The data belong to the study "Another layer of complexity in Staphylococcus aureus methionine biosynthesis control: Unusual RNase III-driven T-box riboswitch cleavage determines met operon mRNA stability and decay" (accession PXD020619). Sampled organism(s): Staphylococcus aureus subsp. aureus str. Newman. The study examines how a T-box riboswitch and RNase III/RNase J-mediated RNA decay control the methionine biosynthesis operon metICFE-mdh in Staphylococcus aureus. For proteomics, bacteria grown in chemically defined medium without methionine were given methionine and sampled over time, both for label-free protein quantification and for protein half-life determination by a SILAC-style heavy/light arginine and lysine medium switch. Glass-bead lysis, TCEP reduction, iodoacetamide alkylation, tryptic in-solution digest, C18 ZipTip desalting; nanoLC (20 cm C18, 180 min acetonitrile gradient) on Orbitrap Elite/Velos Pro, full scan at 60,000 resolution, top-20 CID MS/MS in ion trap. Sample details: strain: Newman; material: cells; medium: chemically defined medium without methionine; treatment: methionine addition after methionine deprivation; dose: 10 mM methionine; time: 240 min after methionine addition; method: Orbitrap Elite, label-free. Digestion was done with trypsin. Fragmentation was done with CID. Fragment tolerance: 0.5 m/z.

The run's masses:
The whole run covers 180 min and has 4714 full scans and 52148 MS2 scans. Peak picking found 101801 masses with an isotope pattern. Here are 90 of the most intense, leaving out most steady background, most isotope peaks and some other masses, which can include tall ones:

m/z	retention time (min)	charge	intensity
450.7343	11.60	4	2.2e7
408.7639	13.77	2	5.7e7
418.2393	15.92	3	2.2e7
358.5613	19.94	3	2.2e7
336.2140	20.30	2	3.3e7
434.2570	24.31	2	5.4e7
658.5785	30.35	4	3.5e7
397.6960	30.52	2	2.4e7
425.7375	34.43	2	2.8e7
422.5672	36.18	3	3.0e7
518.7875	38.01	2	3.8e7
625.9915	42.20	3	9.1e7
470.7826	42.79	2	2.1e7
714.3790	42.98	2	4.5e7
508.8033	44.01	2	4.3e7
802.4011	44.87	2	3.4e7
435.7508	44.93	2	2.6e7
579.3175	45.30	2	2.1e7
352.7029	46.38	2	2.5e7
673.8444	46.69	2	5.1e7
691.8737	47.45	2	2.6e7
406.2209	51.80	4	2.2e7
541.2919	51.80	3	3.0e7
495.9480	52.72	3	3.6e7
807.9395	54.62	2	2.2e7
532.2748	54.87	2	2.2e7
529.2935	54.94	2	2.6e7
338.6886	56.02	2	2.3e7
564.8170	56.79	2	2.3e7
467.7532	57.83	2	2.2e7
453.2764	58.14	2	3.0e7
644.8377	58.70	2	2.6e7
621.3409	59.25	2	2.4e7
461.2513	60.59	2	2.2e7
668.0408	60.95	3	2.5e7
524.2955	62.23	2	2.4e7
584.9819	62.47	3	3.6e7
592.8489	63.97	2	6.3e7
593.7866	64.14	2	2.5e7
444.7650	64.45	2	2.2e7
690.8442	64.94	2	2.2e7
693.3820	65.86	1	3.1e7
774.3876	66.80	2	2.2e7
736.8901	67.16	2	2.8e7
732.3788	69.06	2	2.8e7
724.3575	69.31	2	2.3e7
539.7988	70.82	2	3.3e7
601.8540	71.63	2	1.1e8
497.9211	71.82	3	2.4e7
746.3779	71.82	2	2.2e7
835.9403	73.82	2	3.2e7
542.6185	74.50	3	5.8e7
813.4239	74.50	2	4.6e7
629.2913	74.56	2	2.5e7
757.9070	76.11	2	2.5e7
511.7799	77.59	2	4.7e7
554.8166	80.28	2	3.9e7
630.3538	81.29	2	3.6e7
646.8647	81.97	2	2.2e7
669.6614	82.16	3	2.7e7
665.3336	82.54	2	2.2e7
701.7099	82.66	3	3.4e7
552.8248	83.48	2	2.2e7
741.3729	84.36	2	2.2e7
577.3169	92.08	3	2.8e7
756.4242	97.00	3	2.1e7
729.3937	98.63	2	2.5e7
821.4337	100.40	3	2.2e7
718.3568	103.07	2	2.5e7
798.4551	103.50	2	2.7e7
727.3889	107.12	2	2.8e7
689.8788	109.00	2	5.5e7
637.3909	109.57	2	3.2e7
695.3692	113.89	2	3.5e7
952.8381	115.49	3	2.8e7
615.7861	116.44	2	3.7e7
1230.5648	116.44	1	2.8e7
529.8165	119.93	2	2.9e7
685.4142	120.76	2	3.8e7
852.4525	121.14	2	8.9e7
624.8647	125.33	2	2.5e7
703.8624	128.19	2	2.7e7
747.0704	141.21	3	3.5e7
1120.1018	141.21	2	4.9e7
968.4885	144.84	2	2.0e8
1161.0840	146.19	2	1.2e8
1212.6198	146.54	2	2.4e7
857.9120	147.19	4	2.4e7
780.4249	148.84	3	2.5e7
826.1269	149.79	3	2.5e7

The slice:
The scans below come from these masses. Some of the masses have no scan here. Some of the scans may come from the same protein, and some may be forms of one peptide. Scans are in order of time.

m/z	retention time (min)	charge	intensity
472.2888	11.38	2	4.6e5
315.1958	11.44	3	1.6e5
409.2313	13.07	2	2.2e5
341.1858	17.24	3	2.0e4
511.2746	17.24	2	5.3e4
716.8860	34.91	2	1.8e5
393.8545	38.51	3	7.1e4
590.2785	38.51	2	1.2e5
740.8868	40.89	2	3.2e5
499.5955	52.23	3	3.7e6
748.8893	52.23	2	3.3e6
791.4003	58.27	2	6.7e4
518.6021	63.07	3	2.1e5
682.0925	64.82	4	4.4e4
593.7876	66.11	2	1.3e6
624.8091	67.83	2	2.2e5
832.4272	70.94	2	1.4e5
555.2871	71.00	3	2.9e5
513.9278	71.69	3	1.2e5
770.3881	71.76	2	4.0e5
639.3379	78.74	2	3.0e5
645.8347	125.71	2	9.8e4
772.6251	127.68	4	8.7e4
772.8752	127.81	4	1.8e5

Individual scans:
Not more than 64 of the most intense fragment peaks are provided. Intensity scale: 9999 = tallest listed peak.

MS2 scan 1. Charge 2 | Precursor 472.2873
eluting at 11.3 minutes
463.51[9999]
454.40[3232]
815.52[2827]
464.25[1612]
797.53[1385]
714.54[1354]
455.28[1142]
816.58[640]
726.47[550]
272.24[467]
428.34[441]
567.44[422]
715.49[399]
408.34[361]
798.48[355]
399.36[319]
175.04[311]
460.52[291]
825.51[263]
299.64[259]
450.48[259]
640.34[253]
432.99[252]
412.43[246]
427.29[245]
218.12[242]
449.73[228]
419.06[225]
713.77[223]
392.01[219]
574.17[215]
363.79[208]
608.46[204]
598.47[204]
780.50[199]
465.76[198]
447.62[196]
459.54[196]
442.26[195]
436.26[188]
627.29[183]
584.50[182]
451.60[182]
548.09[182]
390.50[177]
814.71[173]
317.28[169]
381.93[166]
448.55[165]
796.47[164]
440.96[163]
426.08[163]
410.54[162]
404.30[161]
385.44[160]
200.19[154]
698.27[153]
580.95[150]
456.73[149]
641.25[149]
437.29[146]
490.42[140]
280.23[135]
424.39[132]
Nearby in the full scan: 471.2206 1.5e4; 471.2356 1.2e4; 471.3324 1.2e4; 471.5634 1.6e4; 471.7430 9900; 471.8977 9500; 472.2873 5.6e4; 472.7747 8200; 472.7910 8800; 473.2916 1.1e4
What it could be:
* KTFIHVAK | strong
Peak identities:
218.12	y2
408.34	y7(2+)
454.40	y4
455.28	y4 isotope
463.51	precursor-18(2+)
464.25	precursor-17(2+)
567.44	y5
714.54	y6
715.49	y6 isotope
726.47	b6
797.53	b7
815.52	y7
816.58	y7 isotope

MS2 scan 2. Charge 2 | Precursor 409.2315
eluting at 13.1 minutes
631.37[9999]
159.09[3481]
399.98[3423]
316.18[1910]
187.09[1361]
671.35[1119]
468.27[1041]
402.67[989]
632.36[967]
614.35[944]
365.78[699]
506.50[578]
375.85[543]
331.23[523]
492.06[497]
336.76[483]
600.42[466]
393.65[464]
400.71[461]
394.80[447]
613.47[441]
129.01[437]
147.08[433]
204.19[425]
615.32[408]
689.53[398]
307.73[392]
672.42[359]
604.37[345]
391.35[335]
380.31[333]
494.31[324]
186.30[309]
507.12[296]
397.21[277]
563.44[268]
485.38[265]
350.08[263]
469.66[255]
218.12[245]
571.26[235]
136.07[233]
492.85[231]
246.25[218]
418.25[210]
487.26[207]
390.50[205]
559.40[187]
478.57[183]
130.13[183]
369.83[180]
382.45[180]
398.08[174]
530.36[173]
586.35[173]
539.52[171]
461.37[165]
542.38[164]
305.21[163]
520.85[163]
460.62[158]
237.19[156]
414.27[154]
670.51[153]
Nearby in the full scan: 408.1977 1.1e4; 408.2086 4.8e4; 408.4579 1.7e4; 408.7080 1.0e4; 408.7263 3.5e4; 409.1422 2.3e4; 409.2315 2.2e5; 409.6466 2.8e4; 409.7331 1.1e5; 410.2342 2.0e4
What it could be:
* SVYHLAK | very strong
Peak identities:
136.07	imm(Y)
147.08	y1
159.09	a2
187.09	b2
218.12	y2
316.18	y5(2+)
331.23	y3
350.08	b3
399.98	precursor-18(2+)
468.27	y4
487.26	b4
600.42	b5
614.35	y5-17
615.32	y5-17 isotope
631.37	y5
632.36	y5 isotope
671.35	b6
672.42	b6 isotope

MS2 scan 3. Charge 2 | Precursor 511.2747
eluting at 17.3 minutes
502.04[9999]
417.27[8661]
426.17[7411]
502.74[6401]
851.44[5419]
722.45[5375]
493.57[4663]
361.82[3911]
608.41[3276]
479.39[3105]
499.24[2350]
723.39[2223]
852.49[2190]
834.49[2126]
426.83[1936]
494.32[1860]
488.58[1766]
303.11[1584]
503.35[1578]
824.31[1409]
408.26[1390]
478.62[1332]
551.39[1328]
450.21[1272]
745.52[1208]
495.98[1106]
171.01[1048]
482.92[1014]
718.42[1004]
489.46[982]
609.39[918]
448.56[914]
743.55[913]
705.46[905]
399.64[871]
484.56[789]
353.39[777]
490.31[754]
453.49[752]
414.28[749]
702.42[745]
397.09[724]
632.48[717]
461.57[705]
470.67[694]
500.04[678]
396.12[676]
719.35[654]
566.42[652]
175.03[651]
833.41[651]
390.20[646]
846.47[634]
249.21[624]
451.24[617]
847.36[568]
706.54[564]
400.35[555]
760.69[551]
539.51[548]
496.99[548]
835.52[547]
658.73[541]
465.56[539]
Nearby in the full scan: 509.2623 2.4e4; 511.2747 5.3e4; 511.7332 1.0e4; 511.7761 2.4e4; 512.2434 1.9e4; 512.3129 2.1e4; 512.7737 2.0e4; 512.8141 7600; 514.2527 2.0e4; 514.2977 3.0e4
What it could be:
* GIENGTFKR | very strong
Peak identities:
171.01	b2
175.03	y1
303.11	y2
361.82	y6(2+)
396.12	b4-18
414.28	b4
426.17	y7(2+)
450.21	y3
482.92	y8(2+)
502.04	precursor-18(2+)
551.39	y4
608.41	y5
609.39	y5 isotope
702.42	b7-17
719.35	b7
722.45	y6
723.39	y6 isotope
833.41	y7-18
851.44	y7
852.49	y7 isotope

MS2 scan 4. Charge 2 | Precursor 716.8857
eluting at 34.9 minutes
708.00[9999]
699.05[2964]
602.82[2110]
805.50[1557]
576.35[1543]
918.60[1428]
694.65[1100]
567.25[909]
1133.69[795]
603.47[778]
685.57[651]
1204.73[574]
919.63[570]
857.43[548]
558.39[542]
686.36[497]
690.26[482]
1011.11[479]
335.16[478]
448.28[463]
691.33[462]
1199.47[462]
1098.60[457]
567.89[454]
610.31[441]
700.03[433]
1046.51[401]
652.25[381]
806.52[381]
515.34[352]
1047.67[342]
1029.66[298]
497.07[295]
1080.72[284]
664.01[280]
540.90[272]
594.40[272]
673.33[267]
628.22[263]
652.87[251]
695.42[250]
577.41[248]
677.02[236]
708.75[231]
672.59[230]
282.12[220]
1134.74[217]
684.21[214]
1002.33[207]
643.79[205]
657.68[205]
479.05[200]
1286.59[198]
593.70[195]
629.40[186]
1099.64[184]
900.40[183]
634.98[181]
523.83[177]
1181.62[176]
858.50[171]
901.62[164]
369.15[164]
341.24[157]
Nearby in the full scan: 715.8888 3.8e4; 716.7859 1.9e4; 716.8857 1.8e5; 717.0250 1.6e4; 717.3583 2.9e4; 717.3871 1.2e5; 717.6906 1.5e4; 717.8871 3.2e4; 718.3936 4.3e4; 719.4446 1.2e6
What it could be:
* EVASQINDKLTSK | very strong
Peak identities:
282.12	b3-18
335.16	y3
369.15	b4-18
448.28	y4
515.34	b5
567.25	y10(2+)
576.35	y5
577.41	y5 isotope
602.82	y11(2+)
610.31	b6-18
628.22	b6
673.33	y6-18
708.00	precursor-18(2+)
805.50	y7
806.52	y7 isotope
857.43	b8
858.50	b8 isotope
918.60	y8
919.63	y8 isotope
1029.66	y9-17
1046.51	y9
1080.72	b10-18
1098.60	b10
1099.64	b10 isotope
1133.69	y10
1134.74	y10 isotope
1181.62	b11-18
1204.73	y11

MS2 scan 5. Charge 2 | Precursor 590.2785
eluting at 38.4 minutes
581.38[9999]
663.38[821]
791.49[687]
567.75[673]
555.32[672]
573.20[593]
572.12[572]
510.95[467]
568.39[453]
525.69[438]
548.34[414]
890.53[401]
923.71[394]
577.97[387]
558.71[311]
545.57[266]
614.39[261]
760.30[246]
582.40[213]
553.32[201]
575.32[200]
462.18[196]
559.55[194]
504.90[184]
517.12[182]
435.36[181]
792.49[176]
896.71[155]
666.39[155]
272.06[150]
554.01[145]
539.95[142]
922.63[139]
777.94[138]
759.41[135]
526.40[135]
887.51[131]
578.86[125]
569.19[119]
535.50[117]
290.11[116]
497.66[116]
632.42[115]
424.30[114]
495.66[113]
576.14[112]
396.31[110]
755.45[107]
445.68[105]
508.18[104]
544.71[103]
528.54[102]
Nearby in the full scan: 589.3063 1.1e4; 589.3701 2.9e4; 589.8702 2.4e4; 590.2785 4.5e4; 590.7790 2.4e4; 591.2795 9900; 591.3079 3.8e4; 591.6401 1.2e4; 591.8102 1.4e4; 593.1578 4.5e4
What it could be:
* EC(cam)VKDLMER | very strong
Peak identities:
548.34	y4
581.38	precursor-18(2+)
614.39	b5-18
663.38	y5
791.49	y6
792.49	y6 isotope
890.53	y7

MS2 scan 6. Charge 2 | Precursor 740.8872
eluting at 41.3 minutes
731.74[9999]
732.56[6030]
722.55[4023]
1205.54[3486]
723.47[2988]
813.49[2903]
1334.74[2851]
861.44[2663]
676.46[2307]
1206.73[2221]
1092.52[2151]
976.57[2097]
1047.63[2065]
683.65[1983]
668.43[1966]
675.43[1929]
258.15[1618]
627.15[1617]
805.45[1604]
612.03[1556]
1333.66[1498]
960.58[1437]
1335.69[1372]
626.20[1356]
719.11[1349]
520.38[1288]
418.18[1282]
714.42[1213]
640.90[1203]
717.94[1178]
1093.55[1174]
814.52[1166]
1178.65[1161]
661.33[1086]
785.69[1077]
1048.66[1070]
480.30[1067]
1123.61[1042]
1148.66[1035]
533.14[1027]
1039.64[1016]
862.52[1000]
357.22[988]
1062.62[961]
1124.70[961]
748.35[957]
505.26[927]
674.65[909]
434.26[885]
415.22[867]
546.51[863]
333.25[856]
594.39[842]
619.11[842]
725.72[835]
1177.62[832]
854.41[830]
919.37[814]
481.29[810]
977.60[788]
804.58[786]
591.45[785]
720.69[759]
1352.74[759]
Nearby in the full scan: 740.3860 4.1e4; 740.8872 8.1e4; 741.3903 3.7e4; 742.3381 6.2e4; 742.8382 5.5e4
What it could be:
* REEIVSVYATGEK | very strong
Peak identities:
258.15	a2 or y2-18
333.25	y3
415.22	b3
434.26	y4
505.26	y5
668.43	y6
714.42	b6
731.74	precursor-18(2+)
813.49	b7
814.52	b7 isotope
854.41	y8
976.57	b8
977.60	b8 isotope
1047.63	b9
1148.66	b10
1178.65	y11-17
1205.54	b11
1206.73	b11 isotope
1334.74	b12
1335.69	b12 isotope

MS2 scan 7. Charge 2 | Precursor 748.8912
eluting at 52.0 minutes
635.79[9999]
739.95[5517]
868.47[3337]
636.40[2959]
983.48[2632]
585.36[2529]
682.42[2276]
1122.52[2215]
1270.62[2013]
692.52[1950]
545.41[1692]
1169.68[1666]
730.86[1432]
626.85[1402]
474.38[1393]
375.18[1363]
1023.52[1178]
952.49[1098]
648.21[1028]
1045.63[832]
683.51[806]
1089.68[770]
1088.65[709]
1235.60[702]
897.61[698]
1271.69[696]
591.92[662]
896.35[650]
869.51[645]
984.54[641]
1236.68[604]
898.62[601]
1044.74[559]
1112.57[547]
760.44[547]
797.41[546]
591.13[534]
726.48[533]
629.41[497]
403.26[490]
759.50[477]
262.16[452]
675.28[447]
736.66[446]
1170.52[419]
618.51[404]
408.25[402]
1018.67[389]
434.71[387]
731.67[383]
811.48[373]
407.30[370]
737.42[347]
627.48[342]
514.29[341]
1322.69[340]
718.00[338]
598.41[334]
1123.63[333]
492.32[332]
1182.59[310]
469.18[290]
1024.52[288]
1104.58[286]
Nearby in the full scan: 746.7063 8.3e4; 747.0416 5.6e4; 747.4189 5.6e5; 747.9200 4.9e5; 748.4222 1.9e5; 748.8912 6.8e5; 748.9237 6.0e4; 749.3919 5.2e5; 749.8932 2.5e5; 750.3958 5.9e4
What it could be:
* LLTGEDGEHAVLSR | very strong
Peak identities:
262.16	y2
375.18	y3
434.71	y8(2+)
474.38	y4
492.32	y9(2+)
514.29	b5
545.41	y5
585.36	y11(2+)
626.85	y12-18(2+)
629.41	b6
635.79	y12(2+)
682.42	y6
683.51	y6 isotope
692.52	y13(2+)
739.95	precursor-18(2+)
797.41	b8-18
811.48	y7
868.47	y8
869.51	y8 isotope
952.49	b9
983.48	y9
984.54	y9 isotope
1023.52	b10
1024.52	b10 isotope
1104.58	b11-18
1112.57	y10
1122.52	b11
1123.63	b11 isotope
1169.68	y11
1170.52	y11 isotope
1235.60	b12
1236.68	b12 isotope
1270.62	y12
1271.69	y12 isotope
1322.69	b13

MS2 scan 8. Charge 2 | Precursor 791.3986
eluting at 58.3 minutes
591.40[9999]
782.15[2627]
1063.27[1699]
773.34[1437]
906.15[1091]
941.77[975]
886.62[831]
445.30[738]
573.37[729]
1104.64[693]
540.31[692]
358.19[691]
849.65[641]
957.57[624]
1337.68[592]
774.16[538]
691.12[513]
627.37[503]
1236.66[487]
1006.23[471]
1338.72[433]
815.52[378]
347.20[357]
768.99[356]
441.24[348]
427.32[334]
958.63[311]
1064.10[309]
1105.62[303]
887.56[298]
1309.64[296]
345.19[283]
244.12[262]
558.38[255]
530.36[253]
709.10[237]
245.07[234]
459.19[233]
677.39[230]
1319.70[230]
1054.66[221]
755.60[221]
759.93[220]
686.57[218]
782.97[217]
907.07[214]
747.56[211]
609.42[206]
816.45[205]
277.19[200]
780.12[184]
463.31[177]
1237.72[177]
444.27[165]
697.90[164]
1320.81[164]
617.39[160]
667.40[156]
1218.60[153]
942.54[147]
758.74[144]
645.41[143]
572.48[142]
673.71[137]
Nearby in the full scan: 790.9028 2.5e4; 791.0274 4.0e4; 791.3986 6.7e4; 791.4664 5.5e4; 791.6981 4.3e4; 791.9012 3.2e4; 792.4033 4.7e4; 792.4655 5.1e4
What it could be:
* EAFEFAAENKVTPK at M+1 | strong
Peak identities:
244.12	y2
345.19	y3
427.32	y4-17
444.27	y4
459.19	b4-18
572.48	y5
677.39	b6-18
686.57	y6
782.15	precursor-18(2+)
815.52	y7
816.45	y7 isotope
886.62	y8
887.56	y8 isotope
957.57	y9
958.63	y9 isotope
1104.64	y10
1105.62	y10 isotope
1218.60	b11-18
1236.66	b11
1237.72	b11 isotope
1309.64	a12
1319.70	b12-18
1320.81	b12-18 isotope
1337.68	b12
1338.72	b12 isotope

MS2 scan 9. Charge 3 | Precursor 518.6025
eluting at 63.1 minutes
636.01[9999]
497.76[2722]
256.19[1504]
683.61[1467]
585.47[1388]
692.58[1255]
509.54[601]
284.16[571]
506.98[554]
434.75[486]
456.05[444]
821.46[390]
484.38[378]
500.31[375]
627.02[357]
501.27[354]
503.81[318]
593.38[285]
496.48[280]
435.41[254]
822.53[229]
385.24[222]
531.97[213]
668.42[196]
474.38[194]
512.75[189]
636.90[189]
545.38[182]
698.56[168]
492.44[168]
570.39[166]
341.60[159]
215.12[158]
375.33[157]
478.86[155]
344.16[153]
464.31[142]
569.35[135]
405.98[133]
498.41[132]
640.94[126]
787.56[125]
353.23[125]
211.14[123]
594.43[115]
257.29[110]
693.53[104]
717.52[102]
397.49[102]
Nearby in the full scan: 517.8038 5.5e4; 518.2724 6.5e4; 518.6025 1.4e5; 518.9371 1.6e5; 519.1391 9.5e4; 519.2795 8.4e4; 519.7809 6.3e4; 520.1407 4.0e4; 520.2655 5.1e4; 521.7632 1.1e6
Relative to scan 7, this peptide measures about 57.02 Da heavier. Shared peaks include scan 7's y8(2+), y11(2+), y12(2+) and y13(2+).
What it could be:
* (cam)-LLTGEDGEHAVLSR | moderate
Peak identities:
256.19	a2
284.16	b2
385.24	b3
434.75	y8(2+)
585.47	y11(2+)
636.01	y12(2+)
683.61	y13-18(2+)
692.58	y13(2+)

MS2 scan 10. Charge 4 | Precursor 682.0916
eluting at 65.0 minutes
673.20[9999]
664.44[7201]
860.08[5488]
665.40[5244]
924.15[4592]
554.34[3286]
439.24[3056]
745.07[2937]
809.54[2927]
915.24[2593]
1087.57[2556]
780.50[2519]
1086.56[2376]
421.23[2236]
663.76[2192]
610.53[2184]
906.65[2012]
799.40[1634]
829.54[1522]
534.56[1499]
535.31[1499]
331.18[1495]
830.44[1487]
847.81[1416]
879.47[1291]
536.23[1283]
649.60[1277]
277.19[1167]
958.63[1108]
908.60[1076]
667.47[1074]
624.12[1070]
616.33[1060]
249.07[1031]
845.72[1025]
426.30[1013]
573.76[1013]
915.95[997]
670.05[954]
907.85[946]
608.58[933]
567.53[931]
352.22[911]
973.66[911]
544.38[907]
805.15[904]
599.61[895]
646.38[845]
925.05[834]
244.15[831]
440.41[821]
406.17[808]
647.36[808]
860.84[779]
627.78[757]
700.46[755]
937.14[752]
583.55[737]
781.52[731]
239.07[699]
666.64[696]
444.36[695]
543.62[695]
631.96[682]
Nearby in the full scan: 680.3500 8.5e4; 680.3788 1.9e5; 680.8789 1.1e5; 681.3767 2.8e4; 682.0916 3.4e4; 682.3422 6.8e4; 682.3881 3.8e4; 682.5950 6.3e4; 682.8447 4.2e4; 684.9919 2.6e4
What it could be:
* ALKPGEALVQTEYC(cam)GVC(cam)HTDLHVK | very strong
Peak identities:
573.76	y14(3+)
583.55	y10(2+)
667.47	b7
745.07	y12(2+)
780.50	b8
781.52	b8 isotope
809.54	y13(2+) or b15(2+)
860.08	y14(2+)
879.47	b9
924.15	y15(2+)
973.66	y16(2+)

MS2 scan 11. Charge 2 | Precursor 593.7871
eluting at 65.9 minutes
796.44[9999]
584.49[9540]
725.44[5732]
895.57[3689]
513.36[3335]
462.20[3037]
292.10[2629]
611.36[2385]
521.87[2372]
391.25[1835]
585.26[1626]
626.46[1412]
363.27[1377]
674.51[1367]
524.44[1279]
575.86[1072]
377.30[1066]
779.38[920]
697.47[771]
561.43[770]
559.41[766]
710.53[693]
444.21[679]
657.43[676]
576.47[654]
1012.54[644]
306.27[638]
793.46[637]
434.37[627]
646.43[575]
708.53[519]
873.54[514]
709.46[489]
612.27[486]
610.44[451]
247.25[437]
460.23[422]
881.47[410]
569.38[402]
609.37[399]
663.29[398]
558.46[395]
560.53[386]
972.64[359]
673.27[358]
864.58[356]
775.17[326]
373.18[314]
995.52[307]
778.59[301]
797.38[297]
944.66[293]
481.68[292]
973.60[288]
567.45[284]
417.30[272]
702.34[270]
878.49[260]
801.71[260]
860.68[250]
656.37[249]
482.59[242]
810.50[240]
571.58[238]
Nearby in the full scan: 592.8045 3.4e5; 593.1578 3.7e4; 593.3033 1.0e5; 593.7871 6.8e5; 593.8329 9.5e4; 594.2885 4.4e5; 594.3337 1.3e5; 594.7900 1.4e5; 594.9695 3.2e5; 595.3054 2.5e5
What it could be:
* SGFVANSFAMR | very strong
Peak identities:
292.10	b3
363.27	a4 or y6(2+)
373.18	b4-18
377.30	y3
391.25	b4
444.21	b5-18
462.20	b5
521.87	y9(2+)
524.44	y4
558.46	b6-18
559.41	b6-17
576.47	b6
584.49	precursor-18(2+)
611.36	y5
612.27	y5 isotope
646.43	b7-17
663.29	b7
725.44	y6
779.38	y7-17
793.46	b8-17
796.44	y7
797.38	y7 isotope
810.50	b8
864.58	b9-17
878.49	y8-17
881.47	b9
895.57	y8
995.52	b10-17
1012.54	b10

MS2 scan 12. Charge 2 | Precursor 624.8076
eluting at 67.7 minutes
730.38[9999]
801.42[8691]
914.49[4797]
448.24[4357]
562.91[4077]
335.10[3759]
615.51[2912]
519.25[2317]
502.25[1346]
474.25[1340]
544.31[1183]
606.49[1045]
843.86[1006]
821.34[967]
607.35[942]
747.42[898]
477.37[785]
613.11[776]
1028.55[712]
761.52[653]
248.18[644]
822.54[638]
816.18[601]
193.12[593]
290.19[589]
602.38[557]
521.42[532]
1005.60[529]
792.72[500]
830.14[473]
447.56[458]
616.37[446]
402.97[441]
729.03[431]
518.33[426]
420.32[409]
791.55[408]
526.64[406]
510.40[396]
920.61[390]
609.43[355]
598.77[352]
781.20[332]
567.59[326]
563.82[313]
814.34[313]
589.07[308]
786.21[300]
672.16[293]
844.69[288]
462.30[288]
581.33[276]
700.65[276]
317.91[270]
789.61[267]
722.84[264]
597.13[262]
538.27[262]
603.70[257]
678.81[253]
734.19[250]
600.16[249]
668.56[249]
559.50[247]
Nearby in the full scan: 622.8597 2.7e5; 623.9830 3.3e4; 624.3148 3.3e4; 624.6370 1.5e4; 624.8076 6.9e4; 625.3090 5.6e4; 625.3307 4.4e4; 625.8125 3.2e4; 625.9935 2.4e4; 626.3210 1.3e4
What it could be:
* (cam)-YNLAPDELEK | strong
Peak identities:
193.12	a1
335.10	b2
420.32	a3
448.24	b3
502.25	b4-17
518.33	y4
519.25	b4
730.38	y6
801.42	y7
914.49	y8
1028.55	y9

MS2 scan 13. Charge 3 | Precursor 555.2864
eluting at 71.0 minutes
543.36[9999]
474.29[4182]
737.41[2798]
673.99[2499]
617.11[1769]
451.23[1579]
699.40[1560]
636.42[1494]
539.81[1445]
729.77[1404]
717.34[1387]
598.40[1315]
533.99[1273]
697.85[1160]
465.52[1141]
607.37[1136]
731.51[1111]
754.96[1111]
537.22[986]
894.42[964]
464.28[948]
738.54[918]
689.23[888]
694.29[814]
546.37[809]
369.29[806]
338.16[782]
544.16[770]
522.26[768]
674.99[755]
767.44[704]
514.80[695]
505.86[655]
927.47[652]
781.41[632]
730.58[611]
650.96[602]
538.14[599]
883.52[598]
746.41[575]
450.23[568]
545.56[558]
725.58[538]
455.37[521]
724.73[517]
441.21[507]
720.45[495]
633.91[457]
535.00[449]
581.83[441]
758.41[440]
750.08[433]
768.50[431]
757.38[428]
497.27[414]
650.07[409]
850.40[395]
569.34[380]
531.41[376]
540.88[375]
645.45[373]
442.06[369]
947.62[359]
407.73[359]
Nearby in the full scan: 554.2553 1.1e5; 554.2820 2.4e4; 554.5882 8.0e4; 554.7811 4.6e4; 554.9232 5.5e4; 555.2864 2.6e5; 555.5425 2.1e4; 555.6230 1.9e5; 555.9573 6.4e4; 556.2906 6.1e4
What it could be:
* EKNVDMPITNALYR | very strong
Peak identities:
338.16	y2
369.29	y6(2+)
407.73	b7(2+)
451.23	y3
464.28	b8(2+)
474.29	y8(2+)
514.80	b9(2+)
522.26	y4
539.81	y9(2+)
598.40	b11-18(2+)
607.37	b11(2+)
636.42	y5
699.40	b6-18
717.34	b6
737.41	y6
738.54	y6 isotope
850.40	y7
927.47	b8
947.62	y8

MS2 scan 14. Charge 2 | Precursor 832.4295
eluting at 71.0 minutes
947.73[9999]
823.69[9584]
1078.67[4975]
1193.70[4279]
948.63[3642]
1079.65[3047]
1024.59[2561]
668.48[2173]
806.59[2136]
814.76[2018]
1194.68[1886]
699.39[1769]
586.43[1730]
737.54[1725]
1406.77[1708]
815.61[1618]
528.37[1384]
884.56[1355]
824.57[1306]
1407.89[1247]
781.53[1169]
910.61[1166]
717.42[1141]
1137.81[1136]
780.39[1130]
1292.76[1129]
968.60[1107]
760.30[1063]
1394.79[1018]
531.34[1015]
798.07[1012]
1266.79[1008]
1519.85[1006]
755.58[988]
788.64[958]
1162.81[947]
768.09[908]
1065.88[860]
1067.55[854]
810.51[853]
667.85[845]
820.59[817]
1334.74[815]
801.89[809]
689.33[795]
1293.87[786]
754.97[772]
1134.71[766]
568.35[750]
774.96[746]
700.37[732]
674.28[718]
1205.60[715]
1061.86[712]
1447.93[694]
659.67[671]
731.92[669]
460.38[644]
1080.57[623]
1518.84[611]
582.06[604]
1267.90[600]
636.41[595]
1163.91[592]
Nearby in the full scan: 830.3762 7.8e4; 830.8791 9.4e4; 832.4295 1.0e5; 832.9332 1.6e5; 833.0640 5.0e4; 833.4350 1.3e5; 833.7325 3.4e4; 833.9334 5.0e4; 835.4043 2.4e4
The same neutral mass as scan 13, in a different charge state and at about the same time. The peaks in common include scan 13's b6, y5, y6 and y8.
What it could be:
* EKNVDMPITNALYR | very strong
Peak identities:
568.35	b5-18
586.43	b5
636.41	y5
689.33	a6
699.39	b6-18
717.42	b6
737.54	y6
768.09	y13(2+)
823.69	precursor-18(2+)
910.61	b8-17
947.73	y8
948.63	y8 isotope
1078.67	y9
1079.65	y9 isotope
1193.70	y10
1194.68	y10 isotope
1292.76	y11
1293.87	y11 isotope
1406.77	y12
1407.89	y12 isotope

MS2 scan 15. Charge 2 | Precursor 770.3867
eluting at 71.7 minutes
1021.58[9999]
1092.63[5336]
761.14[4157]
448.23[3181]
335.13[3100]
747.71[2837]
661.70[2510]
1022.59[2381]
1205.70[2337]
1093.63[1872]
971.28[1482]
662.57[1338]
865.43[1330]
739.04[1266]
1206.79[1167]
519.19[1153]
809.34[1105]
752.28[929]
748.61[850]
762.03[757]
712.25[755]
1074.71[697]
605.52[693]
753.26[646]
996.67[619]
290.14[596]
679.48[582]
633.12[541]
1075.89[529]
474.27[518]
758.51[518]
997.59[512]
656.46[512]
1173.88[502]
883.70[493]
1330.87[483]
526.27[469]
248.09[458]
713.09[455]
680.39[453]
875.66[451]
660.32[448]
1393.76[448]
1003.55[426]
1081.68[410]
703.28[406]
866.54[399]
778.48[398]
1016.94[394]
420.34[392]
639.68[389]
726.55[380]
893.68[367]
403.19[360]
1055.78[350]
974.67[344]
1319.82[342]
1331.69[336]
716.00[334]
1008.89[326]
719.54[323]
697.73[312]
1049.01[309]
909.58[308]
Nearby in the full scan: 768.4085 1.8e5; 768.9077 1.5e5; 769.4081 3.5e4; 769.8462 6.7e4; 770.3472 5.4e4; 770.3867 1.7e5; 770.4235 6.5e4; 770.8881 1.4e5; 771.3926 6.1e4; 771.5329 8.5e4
Relative to scan 12, the neutral mass is about 291.16 Da heavier. Recurring here: that scan's b2, b3 and b4. Moved by the same mass: that scan's y4 to 809.34 (y6 here), y6 to 1021.58 (y8 here), y7 to 1092.63 (y9 here), y8 to 1205.70 (y10 here), y9 to 1319.82 (y11 here).
What it could be:
* (cam)-YNLAPDELEKYK | strong
Peak identities:
335.13	b2
448.23	b3
519.19	b4
660.32	y11(2+)
761.14	precursor-18(2+)
809.34	y6
1003.55	y8-18
1021.58	y8
1022.59	y8 isotope
1092.63	y9
1093.63	y9 isotope
1205.70	y10
1206.79	y10 isotope
1319.82	y11
1393.76	b11

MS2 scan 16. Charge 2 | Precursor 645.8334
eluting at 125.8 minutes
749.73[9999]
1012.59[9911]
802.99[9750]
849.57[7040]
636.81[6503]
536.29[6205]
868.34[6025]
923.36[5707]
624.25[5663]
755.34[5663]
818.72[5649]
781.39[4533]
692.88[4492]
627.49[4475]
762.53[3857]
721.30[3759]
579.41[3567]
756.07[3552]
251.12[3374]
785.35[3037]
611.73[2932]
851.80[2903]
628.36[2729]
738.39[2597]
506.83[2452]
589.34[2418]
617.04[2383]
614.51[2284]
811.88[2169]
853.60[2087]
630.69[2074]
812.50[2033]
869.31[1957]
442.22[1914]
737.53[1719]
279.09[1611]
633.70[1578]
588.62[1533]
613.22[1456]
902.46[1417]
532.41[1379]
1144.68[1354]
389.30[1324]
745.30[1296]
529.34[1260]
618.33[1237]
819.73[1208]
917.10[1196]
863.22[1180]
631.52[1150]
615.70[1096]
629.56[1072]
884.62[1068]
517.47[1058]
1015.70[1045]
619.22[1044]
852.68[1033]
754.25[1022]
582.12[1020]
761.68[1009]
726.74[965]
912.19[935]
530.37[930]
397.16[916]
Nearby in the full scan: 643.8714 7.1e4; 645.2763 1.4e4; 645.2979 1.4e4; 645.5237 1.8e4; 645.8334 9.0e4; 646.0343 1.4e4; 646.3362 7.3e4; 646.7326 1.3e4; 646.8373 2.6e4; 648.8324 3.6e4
What it could be:
* DYYSLIFLEK | very strong
Peak identities:
251.12	a2
279.09	b2
389.30	y3
442.22	b3
506.83	y8(2+)
529.34	b4
536.29	y4
588.62	y9(2+)
624.25	b5-18
636.81	precursor-18(2+)
755.34	b6
762.53	y6
849.57	y7
902.46	b7
1012.59	y8
1144.68	b9

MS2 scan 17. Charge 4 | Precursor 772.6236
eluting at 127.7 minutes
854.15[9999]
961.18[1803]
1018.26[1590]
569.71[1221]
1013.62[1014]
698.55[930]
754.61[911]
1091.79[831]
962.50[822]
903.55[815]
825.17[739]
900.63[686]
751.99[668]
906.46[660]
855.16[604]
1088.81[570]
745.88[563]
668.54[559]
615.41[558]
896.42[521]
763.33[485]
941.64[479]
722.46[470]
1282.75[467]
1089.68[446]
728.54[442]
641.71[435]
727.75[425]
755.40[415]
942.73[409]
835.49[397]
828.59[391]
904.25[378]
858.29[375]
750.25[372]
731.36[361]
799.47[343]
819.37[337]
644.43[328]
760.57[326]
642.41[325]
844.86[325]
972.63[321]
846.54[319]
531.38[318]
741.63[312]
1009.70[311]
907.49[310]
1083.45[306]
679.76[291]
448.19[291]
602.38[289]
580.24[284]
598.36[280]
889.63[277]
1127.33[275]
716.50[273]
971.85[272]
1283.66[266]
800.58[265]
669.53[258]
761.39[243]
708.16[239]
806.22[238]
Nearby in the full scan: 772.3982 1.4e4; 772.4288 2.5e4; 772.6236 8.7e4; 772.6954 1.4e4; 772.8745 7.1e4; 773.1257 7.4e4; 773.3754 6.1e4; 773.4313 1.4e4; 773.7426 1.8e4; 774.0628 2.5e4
What it could be:
* TTAQNVGYAFNDVPTLIHSWMNSDIHR | very strong
Peak identities:
569.71	y14(3+)
615.41	b6
698.55	y11(2+)
835.49	b8
854.15	y14(2+)
903.55	y15(2+) or b17(2+)
906.46	b9
907.49	b9 isotope
961.18	y16(2+)
1018.26	y17(2+)
1091.79	y18(2+)

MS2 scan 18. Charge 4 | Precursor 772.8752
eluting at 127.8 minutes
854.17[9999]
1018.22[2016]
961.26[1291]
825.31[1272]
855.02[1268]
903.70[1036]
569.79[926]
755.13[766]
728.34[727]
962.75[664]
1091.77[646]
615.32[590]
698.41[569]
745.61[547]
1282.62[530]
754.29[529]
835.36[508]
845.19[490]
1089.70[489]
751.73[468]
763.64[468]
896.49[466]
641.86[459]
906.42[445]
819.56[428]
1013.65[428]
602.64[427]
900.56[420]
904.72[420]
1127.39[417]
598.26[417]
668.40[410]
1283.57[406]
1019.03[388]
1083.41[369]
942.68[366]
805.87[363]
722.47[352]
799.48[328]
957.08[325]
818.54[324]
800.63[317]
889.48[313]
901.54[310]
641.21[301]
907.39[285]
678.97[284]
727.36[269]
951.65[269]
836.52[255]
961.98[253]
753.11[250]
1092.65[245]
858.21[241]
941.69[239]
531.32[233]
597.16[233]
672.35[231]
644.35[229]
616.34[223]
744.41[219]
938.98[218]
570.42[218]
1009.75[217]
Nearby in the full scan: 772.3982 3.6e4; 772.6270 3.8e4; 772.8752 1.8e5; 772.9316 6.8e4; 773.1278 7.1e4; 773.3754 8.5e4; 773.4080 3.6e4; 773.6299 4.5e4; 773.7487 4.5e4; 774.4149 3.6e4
What it could be:
* TTAQNVGYAFNDVPTLIHSWMNSDIHR at M+1 | moderate
* TTAQNVGYAFN(deam)DVPTLIHSWMNSDIHR | very weak
Either deamidation, or the instrument picked a heavier isotope.
Peak identities, assuming the first:
569.79	y14(3+)
598.26	b6-17
615.32	b6
616.34	b6 isotope
672.35	b7
825.31	y21(3+)
835.36	b8
836.52	b8 isotope
854.17	y14(2+)
903.70	y15(2+) or b17(2+)
906.42	b9
907.39	b9 isotope
961.26	y16(2+)
1018.22	y17(2+)

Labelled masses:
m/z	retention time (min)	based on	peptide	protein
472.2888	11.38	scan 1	KTFIHVAK	gpsA
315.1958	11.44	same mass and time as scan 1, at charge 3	KTFIHVAK	gpsA
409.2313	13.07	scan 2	SVYHLAK	gpsA
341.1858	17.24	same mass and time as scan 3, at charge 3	GIENGTFKR	gpsA
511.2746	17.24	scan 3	GIENGTFKR	gpsA
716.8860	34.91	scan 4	EVASQINDKLTSK	gpsA
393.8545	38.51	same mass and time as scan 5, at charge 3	EC(cam)VKDLMER	gpsA
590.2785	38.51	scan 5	EC(cam)VKDLMER	gpsA
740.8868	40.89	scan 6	REEIVSVYATGEK	Uncharacterized protein (A0A0H3K810)
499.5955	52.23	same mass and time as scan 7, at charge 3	LLTGEDGEHAVLSR	SAV0387
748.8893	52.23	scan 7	LLTGEDGEHAVLSR	SAV0387
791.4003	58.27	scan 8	EAFEFAAENKVTPK at M+1	adh
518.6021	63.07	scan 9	(cam)-LLTGEDGEHAVLSR (uncertain)	SAV0387, if the peptide is right
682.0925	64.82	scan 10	ALKPGEALVQTEYC(cam)GVC(cam)HTDLHVK	adh
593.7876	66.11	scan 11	SGFVANSFAMR	Uncharacterized protein (A0A0H3KB62)
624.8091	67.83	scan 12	(cam)-YNLAPDELEK	SAV0387
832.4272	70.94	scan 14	EKNVDMPITNALYR	gpsA
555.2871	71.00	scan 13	EKNVDMPITNALYR	gpsA
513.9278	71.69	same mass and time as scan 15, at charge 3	(cam)-YNLAPDELEKYK	SAV0387
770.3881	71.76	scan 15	(cam)-YNLAPDELEKYK	SAV0387
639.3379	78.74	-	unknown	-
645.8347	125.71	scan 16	DYYSLIFLEK	Uncharacterized protein (A0A0H3K810)
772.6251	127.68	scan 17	TTAQNVGYAFNDVPTLIHSWMNSDIHR	Uncharacterized protein (A0A0H3K810)
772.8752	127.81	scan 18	TTAQNVGYAFNDVPTLIHSWMNSDIHR at M+1 (uncertain)	Uncharacterized protein (A0A0H3K810)

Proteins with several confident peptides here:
- Scans 1, 2, 3, 4, 5, 13 and 14: 6 peptides of Glycerol-3-phosphate dehydrogenase [NAD(P)+] (gpsA, A6QH23). These scans cover residues 86-115, 289-309 and 319-327 of its 332 residues.
- Scans 6, 16, 17 and 18: 3 peptides of Uncharacterized protein (NWMN_0983, A0A0H3K810). These scans cover residues 109-121, 292-318 and 336-345 of its 345 residues.
- Scans 7, 12 and 15: 3 peptides of UPF0355 protein SAV0387 (SAV0387, Q99WJ2). These scans cover residues 64-89 of its 135 residues. Scan 9 may belong here too.
- Scans 8 and 10: 2 peptides of Alcohol dehydrogenase (adh, Q99W07). These scans cover residues 21-44 and 294-307 of its 336 residues.